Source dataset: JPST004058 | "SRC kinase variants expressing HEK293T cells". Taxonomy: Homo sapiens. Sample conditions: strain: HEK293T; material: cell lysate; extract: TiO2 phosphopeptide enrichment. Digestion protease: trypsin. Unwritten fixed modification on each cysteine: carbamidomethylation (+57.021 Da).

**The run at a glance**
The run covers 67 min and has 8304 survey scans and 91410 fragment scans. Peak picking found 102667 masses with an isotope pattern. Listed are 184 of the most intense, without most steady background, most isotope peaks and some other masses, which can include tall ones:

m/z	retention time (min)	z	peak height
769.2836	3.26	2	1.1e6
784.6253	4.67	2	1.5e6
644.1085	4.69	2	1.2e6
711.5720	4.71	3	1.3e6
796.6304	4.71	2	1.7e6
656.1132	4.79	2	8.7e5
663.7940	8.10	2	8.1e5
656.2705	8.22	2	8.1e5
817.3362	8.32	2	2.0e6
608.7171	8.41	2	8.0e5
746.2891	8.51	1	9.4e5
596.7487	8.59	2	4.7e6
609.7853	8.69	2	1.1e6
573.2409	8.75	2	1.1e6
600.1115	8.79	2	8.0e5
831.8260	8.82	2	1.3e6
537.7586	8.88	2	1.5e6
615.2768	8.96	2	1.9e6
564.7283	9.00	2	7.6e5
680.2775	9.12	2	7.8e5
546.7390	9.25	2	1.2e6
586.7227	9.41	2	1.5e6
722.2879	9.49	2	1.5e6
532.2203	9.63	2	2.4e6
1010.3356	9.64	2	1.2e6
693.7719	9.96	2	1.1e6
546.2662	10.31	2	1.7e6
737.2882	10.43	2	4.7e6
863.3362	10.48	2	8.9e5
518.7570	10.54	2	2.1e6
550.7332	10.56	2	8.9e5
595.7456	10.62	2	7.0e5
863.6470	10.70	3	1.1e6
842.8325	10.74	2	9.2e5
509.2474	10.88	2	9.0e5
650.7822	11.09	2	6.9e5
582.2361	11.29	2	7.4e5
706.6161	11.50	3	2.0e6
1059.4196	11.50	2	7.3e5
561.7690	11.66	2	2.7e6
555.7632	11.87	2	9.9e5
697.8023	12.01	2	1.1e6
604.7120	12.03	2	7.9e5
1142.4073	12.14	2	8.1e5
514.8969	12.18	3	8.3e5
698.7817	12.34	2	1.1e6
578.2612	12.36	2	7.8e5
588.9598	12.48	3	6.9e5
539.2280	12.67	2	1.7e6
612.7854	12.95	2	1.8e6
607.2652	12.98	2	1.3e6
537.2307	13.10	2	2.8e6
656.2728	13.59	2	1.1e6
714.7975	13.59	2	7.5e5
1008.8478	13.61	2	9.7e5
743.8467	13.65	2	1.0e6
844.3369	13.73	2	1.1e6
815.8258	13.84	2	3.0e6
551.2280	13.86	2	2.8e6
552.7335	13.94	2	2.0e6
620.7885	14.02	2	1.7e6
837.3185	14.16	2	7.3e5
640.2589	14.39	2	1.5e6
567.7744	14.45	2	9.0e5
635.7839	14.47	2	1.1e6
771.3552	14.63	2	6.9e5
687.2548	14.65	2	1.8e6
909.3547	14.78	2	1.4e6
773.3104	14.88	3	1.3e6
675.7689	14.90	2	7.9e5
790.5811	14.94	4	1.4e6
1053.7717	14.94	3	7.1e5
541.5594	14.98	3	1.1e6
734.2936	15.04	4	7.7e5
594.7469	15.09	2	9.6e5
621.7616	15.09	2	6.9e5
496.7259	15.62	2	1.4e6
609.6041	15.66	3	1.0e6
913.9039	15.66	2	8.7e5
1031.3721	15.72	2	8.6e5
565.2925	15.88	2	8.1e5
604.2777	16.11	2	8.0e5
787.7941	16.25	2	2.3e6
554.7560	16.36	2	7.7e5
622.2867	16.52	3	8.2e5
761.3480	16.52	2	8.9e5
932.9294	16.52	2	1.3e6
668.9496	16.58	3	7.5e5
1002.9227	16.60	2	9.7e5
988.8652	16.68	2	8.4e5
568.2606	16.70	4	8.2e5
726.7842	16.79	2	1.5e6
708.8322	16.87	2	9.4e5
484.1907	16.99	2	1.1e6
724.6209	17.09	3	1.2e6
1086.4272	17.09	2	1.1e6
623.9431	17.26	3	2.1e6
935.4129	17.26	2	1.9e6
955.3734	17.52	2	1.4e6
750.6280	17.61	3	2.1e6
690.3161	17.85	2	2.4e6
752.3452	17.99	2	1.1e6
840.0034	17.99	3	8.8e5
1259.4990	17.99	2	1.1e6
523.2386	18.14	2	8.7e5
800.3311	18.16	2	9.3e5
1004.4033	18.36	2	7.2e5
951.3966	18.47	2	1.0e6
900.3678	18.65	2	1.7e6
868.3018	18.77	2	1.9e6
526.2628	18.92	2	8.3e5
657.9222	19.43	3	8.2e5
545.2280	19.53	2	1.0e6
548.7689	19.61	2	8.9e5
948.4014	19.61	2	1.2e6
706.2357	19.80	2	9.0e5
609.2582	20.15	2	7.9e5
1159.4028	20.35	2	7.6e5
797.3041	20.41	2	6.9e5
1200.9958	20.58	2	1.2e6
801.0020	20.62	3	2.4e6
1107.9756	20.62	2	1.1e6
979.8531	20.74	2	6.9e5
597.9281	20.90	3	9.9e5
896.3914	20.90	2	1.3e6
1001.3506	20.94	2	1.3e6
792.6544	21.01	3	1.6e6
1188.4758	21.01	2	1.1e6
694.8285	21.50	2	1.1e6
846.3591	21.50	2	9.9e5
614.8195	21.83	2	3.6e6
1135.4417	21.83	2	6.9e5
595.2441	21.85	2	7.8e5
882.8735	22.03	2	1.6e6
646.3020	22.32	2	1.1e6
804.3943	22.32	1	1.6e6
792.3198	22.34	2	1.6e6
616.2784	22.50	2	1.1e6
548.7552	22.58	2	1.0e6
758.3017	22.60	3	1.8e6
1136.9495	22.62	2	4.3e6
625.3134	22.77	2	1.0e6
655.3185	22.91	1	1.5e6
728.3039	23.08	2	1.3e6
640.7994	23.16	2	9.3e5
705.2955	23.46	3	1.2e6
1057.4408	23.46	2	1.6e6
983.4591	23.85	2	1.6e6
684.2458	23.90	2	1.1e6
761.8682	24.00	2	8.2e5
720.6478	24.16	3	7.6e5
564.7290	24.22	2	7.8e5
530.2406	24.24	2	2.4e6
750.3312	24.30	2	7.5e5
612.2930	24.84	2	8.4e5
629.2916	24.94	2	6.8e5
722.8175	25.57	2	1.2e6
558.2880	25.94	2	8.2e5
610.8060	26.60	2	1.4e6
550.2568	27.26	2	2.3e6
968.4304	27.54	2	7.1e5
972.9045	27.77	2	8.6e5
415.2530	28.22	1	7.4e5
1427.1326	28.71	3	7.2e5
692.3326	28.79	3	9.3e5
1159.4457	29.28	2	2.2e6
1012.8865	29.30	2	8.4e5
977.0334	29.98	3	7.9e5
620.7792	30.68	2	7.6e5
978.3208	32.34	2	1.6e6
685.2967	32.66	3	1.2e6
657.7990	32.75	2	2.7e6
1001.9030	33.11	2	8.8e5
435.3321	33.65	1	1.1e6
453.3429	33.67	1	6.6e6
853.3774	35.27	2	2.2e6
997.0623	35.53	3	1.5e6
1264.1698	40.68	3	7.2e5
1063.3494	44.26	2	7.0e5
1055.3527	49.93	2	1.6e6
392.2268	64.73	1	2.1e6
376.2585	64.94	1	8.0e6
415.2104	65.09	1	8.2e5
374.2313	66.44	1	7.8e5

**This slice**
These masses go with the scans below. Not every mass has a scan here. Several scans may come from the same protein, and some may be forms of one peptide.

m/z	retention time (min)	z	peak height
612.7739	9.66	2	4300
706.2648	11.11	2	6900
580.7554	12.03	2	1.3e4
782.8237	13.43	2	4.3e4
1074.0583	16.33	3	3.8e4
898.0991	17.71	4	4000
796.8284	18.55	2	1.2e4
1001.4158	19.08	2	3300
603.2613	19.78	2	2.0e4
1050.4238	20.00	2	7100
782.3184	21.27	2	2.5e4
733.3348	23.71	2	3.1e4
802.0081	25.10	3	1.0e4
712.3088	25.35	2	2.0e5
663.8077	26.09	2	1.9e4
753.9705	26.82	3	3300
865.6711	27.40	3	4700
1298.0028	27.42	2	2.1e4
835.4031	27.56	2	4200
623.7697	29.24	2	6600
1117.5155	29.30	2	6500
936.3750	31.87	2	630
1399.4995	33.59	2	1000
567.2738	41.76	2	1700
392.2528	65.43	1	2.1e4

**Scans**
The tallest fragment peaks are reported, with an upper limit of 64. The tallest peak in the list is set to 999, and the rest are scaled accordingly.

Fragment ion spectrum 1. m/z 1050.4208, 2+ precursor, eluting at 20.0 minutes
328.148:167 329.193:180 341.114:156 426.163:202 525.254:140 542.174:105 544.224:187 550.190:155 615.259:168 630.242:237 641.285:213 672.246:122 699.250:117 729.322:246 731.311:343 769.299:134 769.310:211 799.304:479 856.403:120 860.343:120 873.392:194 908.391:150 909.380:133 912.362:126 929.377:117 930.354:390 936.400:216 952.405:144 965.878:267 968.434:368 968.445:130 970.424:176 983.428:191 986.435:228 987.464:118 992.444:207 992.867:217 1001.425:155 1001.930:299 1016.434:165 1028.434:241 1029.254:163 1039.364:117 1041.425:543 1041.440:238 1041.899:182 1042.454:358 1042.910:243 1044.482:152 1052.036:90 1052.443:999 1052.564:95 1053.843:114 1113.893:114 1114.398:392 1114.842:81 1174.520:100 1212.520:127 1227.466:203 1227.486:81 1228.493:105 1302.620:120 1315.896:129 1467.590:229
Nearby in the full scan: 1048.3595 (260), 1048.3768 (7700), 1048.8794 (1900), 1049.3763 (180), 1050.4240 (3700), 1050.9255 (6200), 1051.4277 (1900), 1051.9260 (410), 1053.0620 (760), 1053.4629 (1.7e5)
First choice: AVAEEDNGSIGEETDSS(ph)PGR
ID confidence: favoured
Could also be: AVAEEDNGSIGEETDS(ph)SPGR (outside chance)
The doubt is over which residue is modified.
Source protein: Stromal interaction molecule 1 (STIM1, Q13586)
Peak identities for the first candidate: 329.193: y3, 615.259: b6, 769.299: b8-NH3, 799.304: y7, 968.434: b10-H2O, 986.435: b10, 1001.425: precursor-H3PO4++, 1001.930: precursor-H3PO4++ iso1, 1016.434: y10-H3PO4, 1039.364: y9-H2O, 1041.425: precursor-H2O++, 1041.899: precursor-NH3++, 1114.398: y10, 1227.486: y11, 1228.493: y11 iso1, 1467.590: y14-H2O

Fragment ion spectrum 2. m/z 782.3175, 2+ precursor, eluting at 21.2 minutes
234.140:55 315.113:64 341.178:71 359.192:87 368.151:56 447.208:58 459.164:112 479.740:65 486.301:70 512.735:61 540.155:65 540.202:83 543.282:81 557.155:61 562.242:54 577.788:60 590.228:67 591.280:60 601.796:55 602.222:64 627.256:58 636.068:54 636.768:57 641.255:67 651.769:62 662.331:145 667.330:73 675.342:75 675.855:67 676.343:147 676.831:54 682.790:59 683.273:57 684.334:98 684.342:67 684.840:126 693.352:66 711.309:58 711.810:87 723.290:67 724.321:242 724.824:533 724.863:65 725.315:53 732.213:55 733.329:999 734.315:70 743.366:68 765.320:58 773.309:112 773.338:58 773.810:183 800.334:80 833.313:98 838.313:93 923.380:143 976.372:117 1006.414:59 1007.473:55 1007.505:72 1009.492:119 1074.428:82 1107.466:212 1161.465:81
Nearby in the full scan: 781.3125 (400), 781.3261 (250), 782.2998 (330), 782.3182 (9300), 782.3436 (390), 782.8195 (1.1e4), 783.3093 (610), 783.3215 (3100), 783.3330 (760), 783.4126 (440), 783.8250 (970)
First choice: SGMNS(ph)PLRTT(ph)PDK
ID confidence: uncertain
Could also be: SGMNS(ph)PLRT(ph)TPDK (outside chance); S(ph)GMNSPLRTT(ph)PDK (outside chance); S(ph)GMNSPLRT(ph)TPDK (outside chance)
The doubt is over which residue is modified.
Source protein: Zinc finger protein 148 (ZNF148, Q9UQR1)
Peak identities for the first candidate: 341.178: y3-H2O, 359.192: y3, 447.208: y7-NH3++, 459.164: b5-H3PO4, 540.202: y4, 543.282: y5-H3PO4, 641.255: y5, 733.329: precursor-H3PO4++, 773.309: precursor-H2O++, 773.810: precursor-NH3++, 923.380: b8, 1006.414: b9-H2O, 1107.466: b10-H3PO4

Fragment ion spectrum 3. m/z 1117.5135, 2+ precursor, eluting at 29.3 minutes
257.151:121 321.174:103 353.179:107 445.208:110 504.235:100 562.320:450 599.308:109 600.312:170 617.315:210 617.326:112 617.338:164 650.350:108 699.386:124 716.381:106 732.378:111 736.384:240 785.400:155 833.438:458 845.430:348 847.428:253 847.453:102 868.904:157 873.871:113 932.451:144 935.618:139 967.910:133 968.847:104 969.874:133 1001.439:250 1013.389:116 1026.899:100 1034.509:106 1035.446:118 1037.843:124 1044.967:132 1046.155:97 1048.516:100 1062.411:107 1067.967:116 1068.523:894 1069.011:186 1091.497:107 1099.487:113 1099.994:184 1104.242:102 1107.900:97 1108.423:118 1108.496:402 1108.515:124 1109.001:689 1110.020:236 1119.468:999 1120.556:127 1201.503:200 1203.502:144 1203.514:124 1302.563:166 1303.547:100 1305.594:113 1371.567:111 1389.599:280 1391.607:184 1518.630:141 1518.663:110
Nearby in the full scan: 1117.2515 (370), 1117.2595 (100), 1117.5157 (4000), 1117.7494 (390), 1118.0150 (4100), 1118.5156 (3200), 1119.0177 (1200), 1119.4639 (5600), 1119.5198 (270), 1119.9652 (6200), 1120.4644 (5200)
First choice: VSITSEVESTS(ph)NSPSSSSLQK
ID confidence: uncertain
Could also be: VSITSEVESTSNS(ph)PSSSSLQK (outside chance)
The doubt is over which residue is modified.
Source protein: Copper-transporting ATPase 1 (ATP7A, Q04656)
Peak identities for the first candidate: 562.320: y5, 599.308: b6-H2O, 617.315: b6, 716.381: b7, 736.384: y7, 833.438: y8, 845.430: b8, 873.871: y16++, 932.451: b9, 967.910: y18++, 1034.509: y10, 1067.967: y20++, 1068.523: precursor-H3PO4++, 1108.496: precursor-H2O++, 1109.001: precursor-NH3++, 1201.503: y11, 1302.563: y12, 1371.567: y13-H2O, 1389.599: y13, 1518.630: y14

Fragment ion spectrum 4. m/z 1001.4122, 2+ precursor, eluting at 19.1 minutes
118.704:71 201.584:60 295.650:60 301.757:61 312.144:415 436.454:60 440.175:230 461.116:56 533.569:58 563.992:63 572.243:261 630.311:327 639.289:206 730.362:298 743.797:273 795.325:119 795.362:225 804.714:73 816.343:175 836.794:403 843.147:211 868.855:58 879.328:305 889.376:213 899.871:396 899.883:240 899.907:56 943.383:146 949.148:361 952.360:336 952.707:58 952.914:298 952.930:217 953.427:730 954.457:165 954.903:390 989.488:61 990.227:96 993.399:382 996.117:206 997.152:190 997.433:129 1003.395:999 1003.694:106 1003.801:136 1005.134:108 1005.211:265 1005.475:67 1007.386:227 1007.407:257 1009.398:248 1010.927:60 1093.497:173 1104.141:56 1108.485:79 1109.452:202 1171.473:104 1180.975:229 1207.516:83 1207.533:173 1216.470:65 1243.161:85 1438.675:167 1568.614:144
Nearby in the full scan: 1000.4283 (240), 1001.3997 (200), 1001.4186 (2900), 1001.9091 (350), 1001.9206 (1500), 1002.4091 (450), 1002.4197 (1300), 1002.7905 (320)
First choice: SHSPSSPDPDTPS(ph)PVGDSR
ID confidence: uncertain
Could also be: SHSPSSPDPDT(ph)PSPVGDSR (outside chance)
The doubt is over which residue is modified.
Source protein: Stromal interaction molecule 1 (STIM1, Q13586)
Peak identities for the first candidate: 630.311: y6, 795.325: b8, 889.376: y17++, 1007.407: b10, 1207.516: y11, 1568.614: b15

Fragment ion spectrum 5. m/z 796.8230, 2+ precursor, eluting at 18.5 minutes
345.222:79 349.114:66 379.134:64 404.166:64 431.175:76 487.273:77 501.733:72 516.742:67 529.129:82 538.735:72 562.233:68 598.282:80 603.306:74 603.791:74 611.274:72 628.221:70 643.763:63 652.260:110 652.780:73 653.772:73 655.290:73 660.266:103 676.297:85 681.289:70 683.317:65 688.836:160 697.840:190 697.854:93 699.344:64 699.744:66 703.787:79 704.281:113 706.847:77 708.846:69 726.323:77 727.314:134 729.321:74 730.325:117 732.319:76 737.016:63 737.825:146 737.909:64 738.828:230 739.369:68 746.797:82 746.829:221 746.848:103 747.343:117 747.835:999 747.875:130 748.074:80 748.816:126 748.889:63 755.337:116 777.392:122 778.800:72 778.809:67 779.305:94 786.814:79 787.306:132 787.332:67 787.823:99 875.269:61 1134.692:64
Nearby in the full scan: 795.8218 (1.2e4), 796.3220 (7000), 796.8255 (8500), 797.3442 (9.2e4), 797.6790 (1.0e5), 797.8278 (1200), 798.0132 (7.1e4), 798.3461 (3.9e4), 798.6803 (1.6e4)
First choice: WSSSGSGS(ph)GSGSGSLGR
ID confidence: outside chance
Could also be: WSSSGS(ph)GSGSGSGSLGR (outside chance); WSSS(ph)GSGSGSGSGSLGR (outside chance); WSS(ph)SGSGSGSGSGSLGR (outside chance)
The doubt is over which residue is modified.
Source protein: Palmitoyltransferase ZDHHC18 (ZDHHC18, Q9NUE0)
Peak identities for the first candidate: 345.222: y3, 611.274: y15-H3PO4++, 660.266: y15++, 703.787: y16++, 747.835: precursor-H3PO4++, 777.392: y9, 787.823: precursor-H2O++

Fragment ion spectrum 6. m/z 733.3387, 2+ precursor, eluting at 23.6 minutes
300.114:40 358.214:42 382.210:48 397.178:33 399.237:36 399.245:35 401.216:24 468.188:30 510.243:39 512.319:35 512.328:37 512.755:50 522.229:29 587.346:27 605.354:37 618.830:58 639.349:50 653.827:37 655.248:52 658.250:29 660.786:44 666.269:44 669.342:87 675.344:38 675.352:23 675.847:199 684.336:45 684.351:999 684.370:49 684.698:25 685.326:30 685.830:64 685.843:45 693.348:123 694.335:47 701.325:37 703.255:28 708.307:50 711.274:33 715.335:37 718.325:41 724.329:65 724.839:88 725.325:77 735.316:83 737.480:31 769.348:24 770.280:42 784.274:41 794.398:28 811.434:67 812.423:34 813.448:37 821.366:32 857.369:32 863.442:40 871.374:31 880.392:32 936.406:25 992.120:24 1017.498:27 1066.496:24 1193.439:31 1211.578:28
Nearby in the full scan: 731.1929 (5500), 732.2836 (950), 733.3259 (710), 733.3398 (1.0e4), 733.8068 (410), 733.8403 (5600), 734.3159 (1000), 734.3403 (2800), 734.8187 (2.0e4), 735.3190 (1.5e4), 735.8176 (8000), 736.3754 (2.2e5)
First choice: RLEISPDSS(ph)PER
ID confidence: favoured
Could also be: RLEISPDS(ph)SPER (outside chance)
The doubt is over which residue is modified.
Source protein: Plakophilin-2 (PKP2, Q99959)
Peak identities for the first candidate: 382.210: b3-NH3, 399.237: b3, 401.216: y3, 512.319: b4, 655.248: y5, 684.351: precursor-H3PO4++, 724.329: precursor-H2O++, 769.348: y7-H3PO4, 770.280: y6, 811.434: b7

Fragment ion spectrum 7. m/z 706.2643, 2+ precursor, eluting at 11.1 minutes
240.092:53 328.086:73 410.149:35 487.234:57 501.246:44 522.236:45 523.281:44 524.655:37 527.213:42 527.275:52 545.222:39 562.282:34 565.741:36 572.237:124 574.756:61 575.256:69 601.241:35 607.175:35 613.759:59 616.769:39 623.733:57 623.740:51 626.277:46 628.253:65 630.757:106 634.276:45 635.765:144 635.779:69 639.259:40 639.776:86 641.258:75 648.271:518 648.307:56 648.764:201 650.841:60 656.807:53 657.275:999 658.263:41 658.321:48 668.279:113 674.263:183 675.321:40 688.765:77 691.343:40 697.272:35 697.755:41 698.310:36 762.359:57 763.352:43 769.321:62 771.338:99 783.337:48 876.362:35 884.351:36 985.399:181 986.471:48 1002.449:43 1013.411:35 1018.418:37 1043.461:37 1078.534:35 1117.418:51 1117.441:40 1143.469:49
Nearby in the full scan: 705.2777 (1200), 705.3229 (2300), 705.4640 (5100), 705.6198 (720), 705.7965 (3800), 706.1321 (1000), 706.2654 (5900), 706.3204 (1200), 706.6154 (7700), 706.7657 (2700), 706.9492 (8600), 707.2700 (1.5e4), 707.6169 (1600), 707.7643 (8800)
First choice: ST(ph)SATDTHHVEM(ox)
ID confidence: uncertain
Could also be: S(ph)TSATDTHHVEM(ox) (uncertain)
The doubt is over which residue is modified.
Source protein: Branched-chain alpha-ketoacid dehydrogenase kinase (BCKDK, O14874)
Peak identities for the first candidate: 328.086: a3, 545.222: b6-H3PO4, 572.237: y10++, 613.759: y11-H3PO4++, 623.740: b11++, 657.275: precursor-H3PO4++, 668.279: y5, 674.263: precursor-CH4SO++, 697.755: precursor-NH3++, 769.321: y6, 884.351: y7, 985.399: y8, 1143.469: y10

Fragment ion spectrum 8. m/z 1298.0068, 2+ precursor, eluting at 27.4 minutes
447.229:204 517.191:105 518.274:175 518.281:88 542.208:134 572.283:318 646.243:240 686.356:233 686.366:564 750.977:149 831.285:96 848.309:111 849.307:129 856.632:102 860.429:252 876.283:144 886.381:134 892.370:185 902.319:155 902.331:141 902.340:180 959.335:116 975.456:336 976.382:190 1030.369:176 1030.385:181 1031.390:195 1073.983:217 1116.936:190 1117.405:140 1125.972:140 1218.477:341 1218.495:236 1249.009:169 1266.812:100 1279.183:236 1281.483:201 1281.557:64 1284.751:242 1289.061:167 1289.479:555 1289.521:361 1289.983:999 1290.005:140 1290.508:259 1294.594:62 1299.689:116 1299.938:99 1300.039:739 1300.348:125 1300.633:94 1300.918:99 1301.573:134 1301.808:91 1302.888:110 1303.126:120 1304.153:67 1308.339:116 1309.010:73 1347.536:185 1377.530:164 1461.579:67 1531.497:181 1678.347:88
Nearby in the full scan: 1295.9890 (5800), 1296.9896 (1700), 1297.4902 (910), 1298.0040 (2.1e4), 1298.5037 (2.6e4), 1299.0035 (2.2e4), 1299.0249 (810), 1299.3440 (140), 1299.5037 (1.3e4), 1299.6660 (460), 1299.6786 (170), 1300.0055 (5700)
First choice: QCLEDSDAGASNEY(ph)DSSPAAWNK
ID confidence: secure
Source protein: ATP-dependent DNA helicase Q1 (RECQL, P46063)
Peak identities: 447.229: y3, 518.274: y4, 572.283: y5-NH3, 646.243: b5, 686.366: y6, 831.285: b7-NH3, 848.309: b7, 860.429: y8, 902.319: b8-NH3, 959.335: b9-NH3, 975.456: y9, 976.382: b9, 1030.385: b10-NH3, 1031.390: b10-NH3 iso1, 1117.405: b11-NH3, 1218.477: y10, 1249.009: precursor-H3PO4++, 1289.479: precursor-NH3++, 1289.983: precursor-NH3++ iso1, 1347.536: y11, 1377.530: b13, 1461.579: y12

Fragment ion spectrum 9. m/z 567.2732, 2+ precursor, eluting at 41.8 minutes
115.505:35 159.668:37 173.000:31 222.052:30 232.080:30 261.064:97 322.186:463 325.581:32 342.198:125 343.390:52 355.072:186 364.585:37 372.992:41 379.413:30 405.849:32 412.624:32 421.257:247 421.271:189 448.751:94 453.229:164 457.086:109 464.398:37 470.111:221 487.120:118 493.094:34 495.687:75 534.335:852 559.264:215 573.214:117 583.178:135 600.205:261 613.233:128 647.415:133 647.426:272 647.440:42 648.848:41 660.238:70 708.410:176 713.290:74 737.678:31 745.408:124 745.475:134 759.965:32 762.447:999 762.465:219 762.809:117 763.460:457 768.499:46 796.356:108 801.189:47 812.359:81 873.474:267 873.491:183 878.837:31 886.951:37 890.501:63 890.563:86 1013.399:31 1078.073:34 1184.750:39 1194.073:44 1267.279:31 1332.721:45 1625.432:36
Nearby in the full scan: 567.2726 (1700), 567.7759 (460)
First choice: Y(ph)QDILVFR
ID confidence: secure
Source protein: Spermidine synthase (SRM, P19623)
Peak identities: 322.186: y2, 355.072: b2-NH3, 421.257: y3, 487.120: b3, 534.335: y4, 583.178: b4-NH3, 600.205: b4, 647.426: y5, 713.290: b5, 762.447: y6, 812.359: b6, 873.474: y7-NH3, 890.501: y7

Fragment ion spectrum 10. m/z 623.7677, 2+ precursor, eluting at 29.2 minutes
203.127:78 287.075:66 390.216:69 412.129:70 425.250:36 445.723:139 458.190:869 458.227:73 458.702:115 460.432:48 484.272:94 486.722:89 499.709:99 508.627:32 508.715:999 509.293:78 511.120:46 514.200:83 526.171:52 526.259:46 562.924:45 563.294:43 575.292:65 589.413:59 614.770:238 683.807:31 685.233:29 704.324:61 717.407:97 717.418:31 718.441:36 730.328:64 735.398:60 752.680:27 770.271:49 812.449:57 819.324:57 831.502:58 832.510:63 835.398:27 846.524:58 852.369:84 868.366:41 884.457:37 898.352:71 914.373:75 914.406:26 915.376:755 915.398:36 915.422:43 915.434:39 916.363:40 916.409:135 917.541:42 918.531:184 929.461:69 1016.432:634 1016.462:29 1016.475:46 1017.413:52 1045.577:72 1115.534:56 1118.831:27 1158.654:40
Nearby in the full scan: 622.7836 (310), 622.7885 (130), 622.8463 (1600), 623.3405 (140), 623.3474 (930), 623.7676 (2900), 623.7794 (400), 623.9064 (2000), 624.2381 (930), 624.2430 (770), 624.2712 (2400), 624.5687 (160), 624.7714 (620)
First choice: MVTPY(ph)ANGWK
ID confidence: probable
Source protein: Isoform 6 of RNA binding protein fox-1 homolog 2 (RBFOX2, O43251-6) (or a close relative)
Peak identities: 390.216: y3, 412.129: int. PY(ph)A, 458.190: y7++, 499.709: y8-H2O++, 508.715: y8++, 526.171: int. PY(ph)AN, 575.292: y5, 614.770: precursor-H2O++, 898.352: y7-NH3, 915.376: y7, 1016.432: y8

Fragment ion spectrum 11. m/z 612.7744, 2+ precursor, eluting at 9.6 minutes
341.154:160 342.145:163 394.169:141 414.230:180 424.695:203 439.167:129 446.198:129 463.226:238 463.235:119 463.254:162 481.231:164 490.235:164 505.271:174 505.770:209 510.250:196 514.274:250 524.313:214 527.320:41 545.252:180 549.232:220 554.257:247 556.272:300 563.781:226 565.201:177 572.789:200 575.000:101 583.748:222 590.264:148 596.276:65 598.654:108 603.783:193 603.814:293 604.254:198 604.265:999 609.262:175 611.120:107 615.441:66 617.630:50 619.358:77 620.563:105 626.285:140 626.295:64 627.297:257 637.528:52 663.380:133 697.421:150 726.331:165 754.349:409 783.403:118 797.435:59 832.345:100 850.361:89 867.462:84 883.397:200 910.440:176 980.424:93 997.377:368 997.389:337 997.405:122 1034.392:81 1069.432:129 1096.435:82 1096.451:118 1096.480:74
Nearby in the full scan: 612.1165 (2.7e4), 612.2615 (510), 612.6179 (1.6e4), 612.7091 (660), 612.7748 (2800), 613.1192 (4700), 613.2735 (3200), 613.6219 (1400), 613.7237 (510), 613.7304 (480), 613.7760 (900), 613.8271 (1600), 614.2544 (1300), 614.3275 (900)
First choice: KVY(ph)QYSNSR
ID confidence: secure
Source protein: Zinc finger E-box-binding homeobox 2 (ZEB2, O60315)
Peak identities: 446.198: y4-NH3, 463.226: y4, 563.781: precursor-H3PO4++, 604.265: precursor-NH3++, 609.262: y5-NH3, 626.285: y5, 754.349: y6, 997.377: y7, 1096.451: y8

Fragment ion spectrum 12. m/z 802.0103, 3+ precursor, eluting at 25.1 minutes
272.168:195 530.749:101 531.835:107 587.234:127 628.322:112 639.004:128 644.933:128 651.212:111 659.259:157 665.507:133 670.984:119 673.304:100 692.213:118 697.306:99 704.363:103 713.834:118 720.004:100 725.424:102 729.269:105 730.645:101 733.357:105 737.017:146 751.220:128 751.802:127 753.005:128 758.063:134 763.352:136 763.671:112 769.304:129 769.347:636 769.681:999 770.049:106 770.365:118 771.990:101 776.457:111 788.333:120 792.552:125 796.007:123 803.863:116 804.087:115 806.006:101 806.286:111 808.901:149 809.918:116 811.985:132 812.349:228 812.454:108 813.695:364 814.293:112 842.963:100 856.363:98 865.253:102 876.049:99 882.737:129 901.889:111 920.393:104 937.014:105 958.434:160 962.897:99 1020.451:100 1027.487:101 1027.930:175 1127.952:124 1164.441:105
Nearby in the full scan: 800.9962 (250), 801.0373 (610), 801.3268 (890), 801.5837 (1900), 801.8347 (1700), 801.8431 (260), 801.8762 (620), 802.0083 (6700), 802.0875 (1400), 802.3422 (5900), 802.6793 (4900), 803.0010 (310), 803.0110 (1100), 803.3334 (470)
First choice: no confident match

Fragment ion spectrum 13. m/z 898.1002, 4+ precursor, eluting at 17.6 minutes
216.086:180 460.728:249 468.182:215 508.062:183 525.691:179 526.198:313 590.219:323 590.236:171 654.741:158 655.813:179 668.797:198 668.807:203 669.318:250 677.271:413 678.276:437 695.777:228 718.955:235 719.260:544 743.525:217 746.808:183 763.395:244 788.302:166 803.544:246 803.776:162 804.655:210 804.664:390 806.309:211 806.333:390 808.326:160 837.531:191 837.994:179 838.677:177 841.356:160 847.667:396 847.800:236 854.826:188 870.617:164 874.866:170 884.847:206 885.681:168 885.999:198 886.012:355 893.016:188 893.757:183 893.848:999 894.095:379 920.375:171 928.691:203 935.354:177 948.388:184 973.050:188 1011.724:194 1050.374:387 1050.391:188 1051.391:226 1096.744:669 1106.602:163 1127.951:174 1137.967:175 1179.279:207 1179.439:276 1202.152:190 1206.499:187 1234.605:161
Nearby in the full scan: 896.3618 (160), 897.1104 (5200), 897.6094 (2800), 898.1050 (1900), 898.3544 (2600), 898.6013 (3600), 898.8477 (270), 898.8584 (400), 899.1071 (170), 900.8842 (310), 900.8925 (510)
First choice: MHNLHGTKPPPS(ph)EGSDEEEEEEDEEDEEER
ID confidence: outside chance
Could also be: MHNLHGTKPPPSEGS(ph)DEEEEEEDEEDEEER (outside chance); MHNLHGT(ph)KPPPSEGSDEEEEEEDEEDEEER (outside chance)
The doubt is over which residue is modified.
Source protein: Glutamate-rich WD repeat-containing protein 1 (GRWD1, Q9BQ67), if the peptide is right
Peak identities for the first candidate: 468.182: y7++, 525.691: y8++, 590.219: y9++, 654.741: y10++, 677.271: y5, 719.260: y11++, 788.302: y6-H2O, 806.309: y6, 874.866: b16-NH3++, 885.681: b23+++, 886.012: b23+++ iso1, 893.848: precursor-NH3++++, 894.095: precursor-NH3++++ iso1, 928.691: b24+++, 935.354: y7, 1050.391: y8, 1051.391: y8 iso1, 1179.439: y9

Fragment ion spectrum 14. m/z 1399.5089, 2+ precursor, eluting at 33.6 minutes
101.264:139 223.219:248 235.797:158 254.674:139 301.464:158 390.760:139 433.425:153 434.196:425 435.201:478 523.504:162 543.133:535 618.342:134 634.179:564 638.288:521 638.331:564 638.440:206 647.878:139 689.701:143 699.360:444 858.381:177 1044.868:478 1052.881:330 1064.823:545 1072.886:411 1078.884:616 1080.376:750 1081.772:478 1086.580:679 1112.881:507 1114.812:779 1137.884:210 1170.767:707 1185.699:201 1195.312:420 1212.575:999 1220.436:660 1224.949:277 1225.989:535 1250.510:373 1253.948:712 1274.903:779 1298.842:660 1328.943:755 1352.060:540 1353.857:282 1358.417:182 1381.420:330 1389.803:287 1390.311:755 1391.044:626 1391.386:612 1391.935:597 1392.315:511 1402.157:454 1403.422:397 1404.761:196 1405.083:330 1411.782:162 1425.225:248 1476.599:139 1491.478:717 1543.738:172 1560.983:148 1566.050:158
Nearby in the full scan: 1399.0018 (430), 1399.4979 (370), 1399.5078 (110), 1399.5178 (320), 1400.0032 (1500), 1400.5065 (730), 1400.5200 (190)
First choice: GAYGGGYGGYDDY(ph)NGYNDGYGFGSDR with an M+1 precursor
ID confidence: outside chance
Could also be: GAYGGGYGGY(ph)DDYNGYNDGYGFGSDR with an M+1 precursor (outside chance); GAYGGGY(ph)GGYDDYNGYNDGYGFGSDR with an M+1 precursor (outside chance)
The doubt is over which residue is modified.
Source protein: Heterogeneous nuclear ribonucleoprotein H (HNRNPH1, P31943), if the peptide is right
Peak identities for the first candidate: 434.196: y4, 638.288: y6, 858.381: y8, 1224.949: y22++, 1250.510: y11, 1358.417: b13-H2O

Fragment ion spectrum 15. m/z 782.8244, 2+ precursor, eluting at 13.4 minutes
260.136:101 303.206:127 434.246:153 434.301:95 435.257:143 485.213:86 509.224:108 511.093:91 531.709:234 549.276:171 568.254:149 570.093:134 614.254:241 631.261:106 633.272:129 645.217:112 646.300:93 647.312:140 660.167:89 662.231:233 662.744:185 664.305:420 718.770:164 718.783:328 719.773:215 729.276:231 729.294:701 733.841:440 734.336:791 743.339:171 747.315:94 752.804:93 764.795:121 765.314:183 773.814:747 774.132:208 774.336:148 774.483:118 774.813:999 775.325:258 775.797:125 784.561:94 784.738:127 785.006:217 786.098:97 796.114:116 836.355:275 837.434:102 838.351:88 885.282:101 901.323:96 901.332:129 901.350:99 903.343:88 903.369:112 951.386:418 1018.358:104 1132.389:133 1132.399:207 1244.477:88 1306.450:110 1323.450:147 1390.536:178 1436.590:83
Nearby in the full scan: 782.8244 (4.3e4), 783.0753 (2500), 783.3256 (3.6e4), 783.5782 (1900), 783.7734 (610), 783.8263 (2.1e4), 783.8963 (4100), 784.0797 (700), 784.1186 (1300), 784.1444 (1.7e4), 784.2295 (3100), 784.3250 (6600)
First choice: KIY(ph)EDGDDDMKR
ID confidence: secure
Source protein: Calcyclin-binding protein (CACYBP, Q9HB71)
Peak identities: 434.246: y3, 485.213: b3, 531.709: y9-H2O++, 549.276: y4, 614.254: b4, 646.300: y5-H2O, 662.231: y10++, 664.305: y5, 718.770: y11++, 773.814: precursor-H2O++, 836.355: y7, 901.332: b7, 951.386: y8, 1323.450: y10, 1390.536: b11

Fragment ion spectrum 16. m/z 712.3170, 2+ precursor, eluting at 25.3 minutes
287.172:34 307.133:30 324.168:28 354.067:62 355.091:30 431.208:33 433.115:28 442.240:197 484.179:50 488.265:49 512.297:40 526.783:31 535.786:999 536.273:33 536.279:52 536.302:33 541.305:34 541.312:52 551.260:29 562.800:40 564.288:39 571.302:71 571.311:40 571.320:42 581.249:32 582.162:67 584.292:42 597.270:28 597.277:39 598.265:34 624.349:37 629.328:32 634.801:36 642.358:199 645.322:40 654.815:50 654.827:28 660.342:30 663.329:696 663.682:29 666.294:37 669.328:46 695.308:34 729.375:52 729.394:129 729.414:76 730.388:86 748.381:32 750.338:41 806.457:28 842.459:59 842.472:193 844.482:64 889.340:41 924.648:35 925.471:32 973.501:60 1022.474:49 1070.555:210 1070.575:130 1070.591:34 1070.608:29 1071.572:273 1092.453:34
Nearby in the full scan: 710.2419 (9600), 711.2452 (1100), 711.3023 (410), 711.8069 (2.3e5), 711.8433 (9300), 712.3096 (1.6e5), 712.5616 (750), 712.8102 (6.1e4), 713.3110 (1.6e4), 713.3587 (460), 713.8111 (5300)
First choice: S(ph)DAPMLSTVHSAK
ID confidence: secure
Source protein: Bcl-2-associated transcription factor 1 (BCLAF1, Q9NYF8)
Peak identities: 287.172: y3-H2O, 324.168: int. VHS, 354.067: b3, 433.115: b4-H2O, 442.240: y4, 484.179: b5-H3PO4, 526.783: y10-H2O++, 535.786: y10++, 541.312: y5, 562.800: y11-NH3++, 571.302: y11++, 582.162: b5, 597.270: b6-H3PO4, 624.349: y6-H2O, 629.328: int. PMLSTV, 642.358: y6, 663.329: precursor-H3PO4++, 729.394: y7, 842.472: y8, 973.501: y9, 1070.575: y10

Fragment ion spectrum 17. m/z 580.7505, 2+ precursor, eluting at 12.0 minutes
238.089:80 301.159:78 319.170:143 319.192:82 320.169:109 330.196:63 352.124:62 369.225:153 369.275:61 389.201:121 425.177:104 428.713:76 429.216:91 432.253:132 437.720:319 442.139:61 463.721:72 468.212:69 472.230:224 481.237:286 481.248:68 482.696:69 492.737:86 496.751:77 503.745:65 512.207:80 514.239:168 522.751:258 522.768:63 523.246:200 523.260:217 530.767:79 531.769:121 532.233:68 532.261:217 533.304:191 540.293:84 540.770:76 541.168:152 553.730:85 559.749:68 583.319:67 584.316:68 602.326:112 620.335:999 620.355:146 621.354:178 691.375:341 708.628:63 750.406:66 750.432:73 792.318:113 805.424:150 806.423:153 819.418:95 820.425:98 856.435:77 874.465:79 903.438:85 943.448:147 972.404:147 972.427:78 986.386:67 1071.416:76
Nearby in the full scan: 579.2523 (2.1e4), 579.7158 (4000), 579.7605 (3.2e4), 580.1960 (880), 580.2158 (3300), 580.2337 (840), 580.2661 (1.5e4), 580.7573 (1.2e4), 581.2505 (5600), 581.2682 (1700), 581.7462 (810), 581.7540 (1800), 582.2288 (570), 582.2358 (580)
First choice: TSS(ph)NASTISGR
ID confidence: favoured
Could also be: TS(ph)SNASTISGR (outside chance); T(ph)SSNASTISGR (outside chance)
The doubt is over which residue is modified.
Source protein: Forkhead box protein O1 (FOXO1, Q12778)
Peak identities for the first candidate: 301.159: y3-H2O, 319.170: y3, 389.201: int. STIS, 432.253: y4, 437.720: y9-H3PO4++, 481.237: y10-H3PO4++, 531.769: precursor-H3PO4++, 533.304: y5, 541.168: b5, 602.326: y6-H2O, 620.335: y6, 691.375: y7, 805.424: y8, 806.423: y8 iso1, 972.404: y9, 986.386: b10

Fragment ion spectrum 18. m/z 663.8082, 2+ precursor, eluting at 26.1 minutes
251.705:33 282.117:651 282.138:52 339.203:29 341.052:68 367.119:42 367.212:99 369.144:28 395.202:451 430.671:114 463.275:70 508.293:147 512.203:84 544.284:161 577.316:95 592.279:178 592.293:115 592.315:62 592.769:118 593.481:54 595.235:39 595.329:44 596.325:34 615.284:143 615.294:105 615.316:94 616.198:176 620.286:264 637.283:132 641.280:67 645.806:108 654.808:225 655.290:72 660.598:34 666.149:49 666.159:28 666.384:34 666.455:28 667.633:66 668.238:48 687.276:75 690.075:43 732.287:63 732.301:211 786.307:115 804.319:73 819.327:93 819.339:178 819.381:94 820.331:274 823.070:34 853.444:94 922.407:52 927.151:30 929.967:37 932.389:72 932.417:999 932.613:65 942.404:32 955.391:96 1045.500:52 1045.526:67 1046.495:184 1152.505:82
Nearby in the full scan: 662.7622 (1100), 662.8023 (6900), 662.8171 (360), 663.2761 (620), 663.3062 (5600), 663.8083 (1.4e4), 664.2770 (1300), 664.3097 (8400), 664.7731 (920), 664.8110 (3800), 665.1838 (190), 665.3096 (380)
First choice: SGHILSY(ph)DNIK
ID confidence: secure
Source protein: Nuclear receptor corepressor 1 (NCOR1, O75376)
Peak identities: 282.117: b3, 367.212: a4, 395.202: b4, 508.293: b5, 577.316: b6-H2O, 595.329: b6, 620.286: y10++, 654.808: precursor-H2O++, 655.290: precursor-NH3++, 732.301: y5, 819.327: y6, 820.331: b7-H2O, 932.417: y7, 1045.500: y8

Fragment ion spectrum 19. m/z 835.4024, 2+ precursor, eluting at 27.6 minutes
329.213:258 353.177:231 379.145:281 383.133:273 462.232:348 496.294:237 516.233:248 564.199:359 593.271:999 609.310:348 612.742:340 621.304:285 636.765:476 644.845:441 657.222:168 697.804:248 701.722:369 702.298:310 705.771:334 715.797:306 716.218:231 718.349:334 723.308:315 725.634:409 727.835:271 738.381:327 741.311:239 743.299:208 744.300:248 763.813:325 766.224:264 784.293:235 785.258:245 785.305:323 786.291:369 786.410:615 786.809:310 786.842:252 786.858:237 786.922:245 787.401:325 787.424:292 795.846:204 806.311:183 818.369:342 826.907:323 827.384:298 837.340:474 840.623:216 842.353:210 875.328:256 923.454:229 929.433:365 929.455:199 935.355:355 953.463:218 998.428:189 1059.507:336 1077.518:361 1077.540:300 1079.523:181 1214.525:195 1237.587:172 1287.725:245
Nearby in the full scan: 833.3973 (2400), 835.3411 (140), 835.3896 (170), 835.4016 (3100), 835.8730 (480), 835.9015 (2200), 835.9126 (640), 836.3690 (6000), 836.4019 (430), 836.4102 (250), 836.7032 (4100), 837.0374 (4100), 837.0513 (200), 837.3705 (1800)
First choice: SKS(ph)PIPGQGYLGTER
ID confidence: outside chance
Could also be: S(ph)KSPIPGQGYLGTER (outside chance)
The doubt is over which residue is modified.
Source protein: Nuclear receptor corepressor 1 (NCOR1, O75376), if the peptide is right
Peak identities for the first candidate: 383.133: b3, 462.232: y4, 593.271: b5, 727.835: y13++, 738.381: y6, 786.410: precursor-H3PO4++, 923.454: y8, 1077.540: y10

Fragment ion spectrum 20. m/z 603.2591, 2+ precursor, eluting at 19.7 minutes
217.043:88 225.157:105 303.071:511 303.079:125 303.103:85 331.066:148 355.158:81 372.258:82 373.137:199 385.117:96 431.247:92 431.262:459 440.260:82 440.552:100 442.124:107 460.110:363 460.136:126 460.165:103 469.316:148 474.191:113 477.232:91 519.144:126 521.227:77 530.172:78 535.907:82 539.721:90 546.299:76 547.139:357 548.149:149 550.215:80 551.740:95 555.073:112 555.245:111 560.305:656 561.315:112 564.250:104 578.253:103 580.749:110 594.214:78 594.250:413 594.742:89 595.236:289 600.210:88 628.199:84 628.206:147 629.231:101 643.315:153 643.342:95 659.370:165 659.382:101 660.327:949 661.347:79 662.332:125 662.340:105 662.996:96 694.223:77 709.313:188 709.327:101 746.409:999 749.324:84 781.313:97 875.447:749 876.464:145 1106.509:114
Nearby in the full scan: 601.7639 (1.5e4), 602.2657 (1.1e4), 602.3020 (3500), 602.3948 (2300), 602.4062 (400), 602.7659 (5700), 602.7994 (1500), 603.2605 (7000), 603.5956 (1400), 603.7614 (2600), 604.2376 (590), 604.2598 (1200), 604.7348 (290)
First choice: SY(ph)ESVEGNIK
ID confidence: secure
Source protein: Nuclear receptor corepressor 1 (NCOR1, O75376)
Peak identities: 303.071: a2, 331.066: b2, 431.262: y4, 460.110: b3, 547.139: b4, 560.305: y5, 594.250: precursor-H2O++, 594.742: precursor-NH3++, 628.199: b5-H2O, 659.370: y6, 746.409: y7, 875.447: y8

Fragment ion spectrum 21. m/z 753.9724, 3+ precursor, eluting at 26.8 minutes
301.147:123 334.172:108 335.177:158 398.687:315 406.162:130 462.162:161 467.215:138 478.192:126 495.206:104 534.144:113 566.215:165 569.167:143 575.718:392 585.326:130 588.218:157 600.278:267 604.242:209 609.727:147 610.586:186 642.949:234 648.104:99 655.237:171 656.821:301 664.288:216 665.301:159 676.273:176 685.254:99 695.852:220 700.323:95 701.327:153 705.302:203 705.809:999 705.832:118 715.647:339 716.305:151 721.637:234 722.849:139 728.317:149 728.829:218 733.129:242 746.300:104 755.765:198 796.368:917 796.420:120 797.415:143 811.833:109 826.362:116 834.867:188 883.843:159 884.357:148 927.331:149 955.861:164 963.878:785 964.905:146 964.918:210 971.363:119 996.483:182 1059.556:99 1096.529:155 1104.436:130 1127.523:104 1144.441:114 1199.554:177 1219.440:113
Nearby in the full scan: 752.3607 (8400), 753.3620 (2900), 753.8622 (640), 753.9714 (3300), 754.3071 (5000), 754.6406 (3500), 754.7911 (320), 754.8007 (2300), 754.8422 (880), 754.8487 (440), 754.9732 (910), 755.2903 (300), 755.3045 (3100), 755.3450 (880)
First choice: FSVCGSS(ph)QESDSLPNSAHDR
ID confidence: uncertain
Could also be: FSVCGSSQES(ph)DSLPNSAHDR (outside chance); FSVCGS(ph)SQESDSLPNSAHDR (outside chance)
The doubt is over which residue is modified.
Source protein: Fidgetin-like protein 1 (FIGNL1, Q6PIW4)
Peak identities for the first candidate: 334.172: b3, 398.687: y7++, 664.288: y12++, 728.317: y13++, 796.368: y7, 811.833: y14++, 834.867: y16-H3PO4++, 883.843: y16++, 963.878: y17++, 996.483: y9

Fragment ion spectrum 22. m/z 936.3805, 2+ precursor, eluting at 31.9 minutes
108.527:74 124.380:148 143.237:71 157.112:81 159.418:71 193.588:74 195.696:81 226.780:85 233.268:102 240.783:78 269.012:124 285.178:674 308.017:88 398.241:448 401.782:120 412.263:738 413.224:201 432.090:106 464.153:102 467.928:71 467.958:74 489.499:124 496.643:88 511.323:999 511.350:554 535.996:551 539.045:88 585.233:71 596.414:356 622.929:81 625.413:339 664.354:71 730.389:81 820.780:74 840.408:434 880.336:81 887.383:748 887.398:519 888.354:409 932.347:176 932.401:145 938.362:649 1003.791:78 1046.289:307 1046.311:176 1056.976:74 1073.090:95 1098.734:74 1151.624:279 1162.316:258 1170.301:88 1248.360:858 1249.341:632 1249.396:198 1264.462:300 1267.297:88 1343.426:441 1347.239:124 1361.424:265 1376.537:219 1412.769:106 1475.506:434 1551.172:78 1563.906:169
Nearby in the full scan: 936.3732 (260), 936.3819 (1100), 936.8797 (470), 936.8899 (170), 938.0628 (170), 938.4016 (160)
First choice: GQVIIISDS(ph)DDDDDER
ID confidence: probable
Source protein: Probable helicase senataxin (SETX, Q7Z333)
Peak identities: 398.241: b4, 511.323: b5, 887.398: precursor-H3PO4++, 1046.289: y8, 1248.360: y10, 1343.426: y11-H2O, 1361.424: y11, 1376.537: y12-H3PO4

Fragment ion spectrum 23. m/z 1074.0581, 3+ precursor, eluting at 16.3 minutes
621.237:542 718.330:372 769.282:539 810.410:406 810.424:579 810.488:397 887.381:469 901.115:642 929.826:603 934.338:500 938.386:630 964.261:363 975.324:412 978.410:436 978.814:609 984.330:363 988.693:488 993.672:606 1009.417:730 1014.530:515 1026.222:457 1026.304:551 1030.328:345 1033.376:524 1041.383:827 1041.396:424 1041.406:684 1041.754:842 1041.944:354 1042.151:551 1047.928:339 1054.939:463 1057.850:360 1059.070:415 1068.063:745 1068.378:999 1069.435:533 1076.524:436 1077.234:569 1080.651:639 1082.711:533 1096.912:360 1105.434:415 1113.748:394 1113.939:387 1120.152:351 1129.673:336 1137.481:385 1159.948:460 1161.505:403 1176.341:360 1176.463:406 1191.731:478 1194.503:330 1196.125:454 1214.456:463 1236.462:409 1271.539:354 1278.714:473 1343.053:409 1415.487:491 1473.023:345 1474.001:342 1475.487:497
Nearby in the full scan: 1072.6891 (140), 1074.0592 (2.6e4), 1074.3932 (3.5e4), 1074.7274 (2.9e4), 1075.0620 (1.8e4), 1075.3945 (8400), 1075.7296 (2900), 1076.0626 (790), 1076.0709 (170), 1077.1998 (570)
First choice: IQNS(ph)DDEERAQGS(ph)DEDKLQNS(ph)DDDEK
ID confidence: outside chance
Source protein: RNA polymerase-associated protein LEO1 (LEO1, Q8WVC0), if the peptide is right
Peak identities: 621.237: y5, 975.324: b16++, 993.672: y24+++, 1030.328: y8, 1041.396: precursor-H3PO4+++, 1068.063: precursor-H2O+++, 1068.378: precursor-NH3+++, 1069.435: b9-H3PO4, 1096.912: y18-NH3++, 1105.434: y18++, 1159.948: b19++, 1271.539: y10, 1415.487: b23++, 1473.023: b24++

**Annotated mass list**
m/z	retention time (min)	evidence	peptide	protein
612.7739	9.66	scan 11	KVY(ph)QYSNSR	ZEB2
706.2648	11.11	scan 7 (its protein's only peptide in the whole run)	ST(ph)SATDTHHVEM(ox) (site uncertain)	BCKDK (rests on one peptide)
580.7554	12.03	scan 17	TSS(ph)NASTISGR (site uncertain)	FOXO1
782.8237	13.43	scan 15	KIY(ph)EDGDDDMKR	CACYBP
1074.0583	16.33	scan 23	IQNS(ph)DDEERAQGS(ph)DEDKLQNS(ph)DDDEK (only a guess)	LEO1, if the peptide is right
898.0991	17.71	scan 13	MHNLHGTKPPPS(ph)EGSDEEEEEEDEEDEEER (only a guess)	GRWD1, if the peptide is right
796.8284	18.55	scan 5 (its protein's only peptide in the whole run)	WSSSGSGS(ph)GSGSGSLGR (site uncertain)	ZDHHC18 (rests on one peptide)
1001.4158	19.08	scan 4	SHSPSSPDPDTPS(ph)PVGDSR (site uncertain)	STIM1
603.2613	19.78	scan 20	SY(ph)ESVEGNIK	NCOR1
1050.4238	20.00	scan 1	AVAEEDNGSIGEETDSS(ph)PGR (site uncertain)	STIM1
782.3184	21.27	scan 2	SGMNS(ph)PLRTT(ph)PDK (site uncertain)	ZNF148
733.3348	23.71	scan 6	RLEISPDSS(ph)PER (site uncertain)	PKP2
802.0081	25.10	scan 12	unassigned	-
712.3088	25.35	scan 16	S(ph)DAPMLSTVHSAK	BCLAF1
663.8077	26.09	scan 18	SGHILSY(ph)DNIK	NCOR1
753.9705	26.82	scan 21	FSVCGSS(ph)QESDSLPNSAHDR (site uncertain)	FIGNL1
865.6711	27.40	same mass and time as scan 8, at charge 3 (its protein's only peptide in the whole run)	QCLEDSDAGASNEY(ph)DSSPAAWNK	RECQL (rests on one peptide)
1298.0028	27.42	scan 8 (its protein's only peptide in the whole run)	QCLEDSDAGASNEY(ph)DSSPAAWNK	RECQL (rests on one peptide)
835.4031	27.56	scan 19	SKS(ph)PIPGQGYLGTER (only a guess)	NCOR1, if the peptide is right
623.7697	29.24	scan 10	MVTPY(ph)ANGWK	RBFOX2 (or a close relative)
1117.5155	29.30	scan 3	VSITSEVESTS(ph)NSPSSSSLQK (site uncertain)	ATP7A
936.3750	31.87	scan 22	GQVIIISDS(ph)DDDDDER	SETX
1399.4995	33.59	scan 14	GAYGGGYGGYDDY(ph)NGYNDGYGFGSDR with an M+1 precursor (only a guess)	HNRNPH1, if the peptide is right
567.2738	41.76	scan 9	Y(ph)QDILVFR	SRM
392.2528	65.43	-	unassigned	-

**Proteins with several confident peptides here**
- Scans 1 and 4: 2 peptides of Stromal interaction molecule 1 (STIM1, Q13586). These scans cover residues 616-634 and 652-671 of its 685 residues.
- Scans 18 and 20: 2 peptides of Nuclear receptor corepressor 1 (NCOR1, O75376). These scans cover residues 1216-1226 and 1246-1255 of its 2440 residues. Scan 19 may belong here too.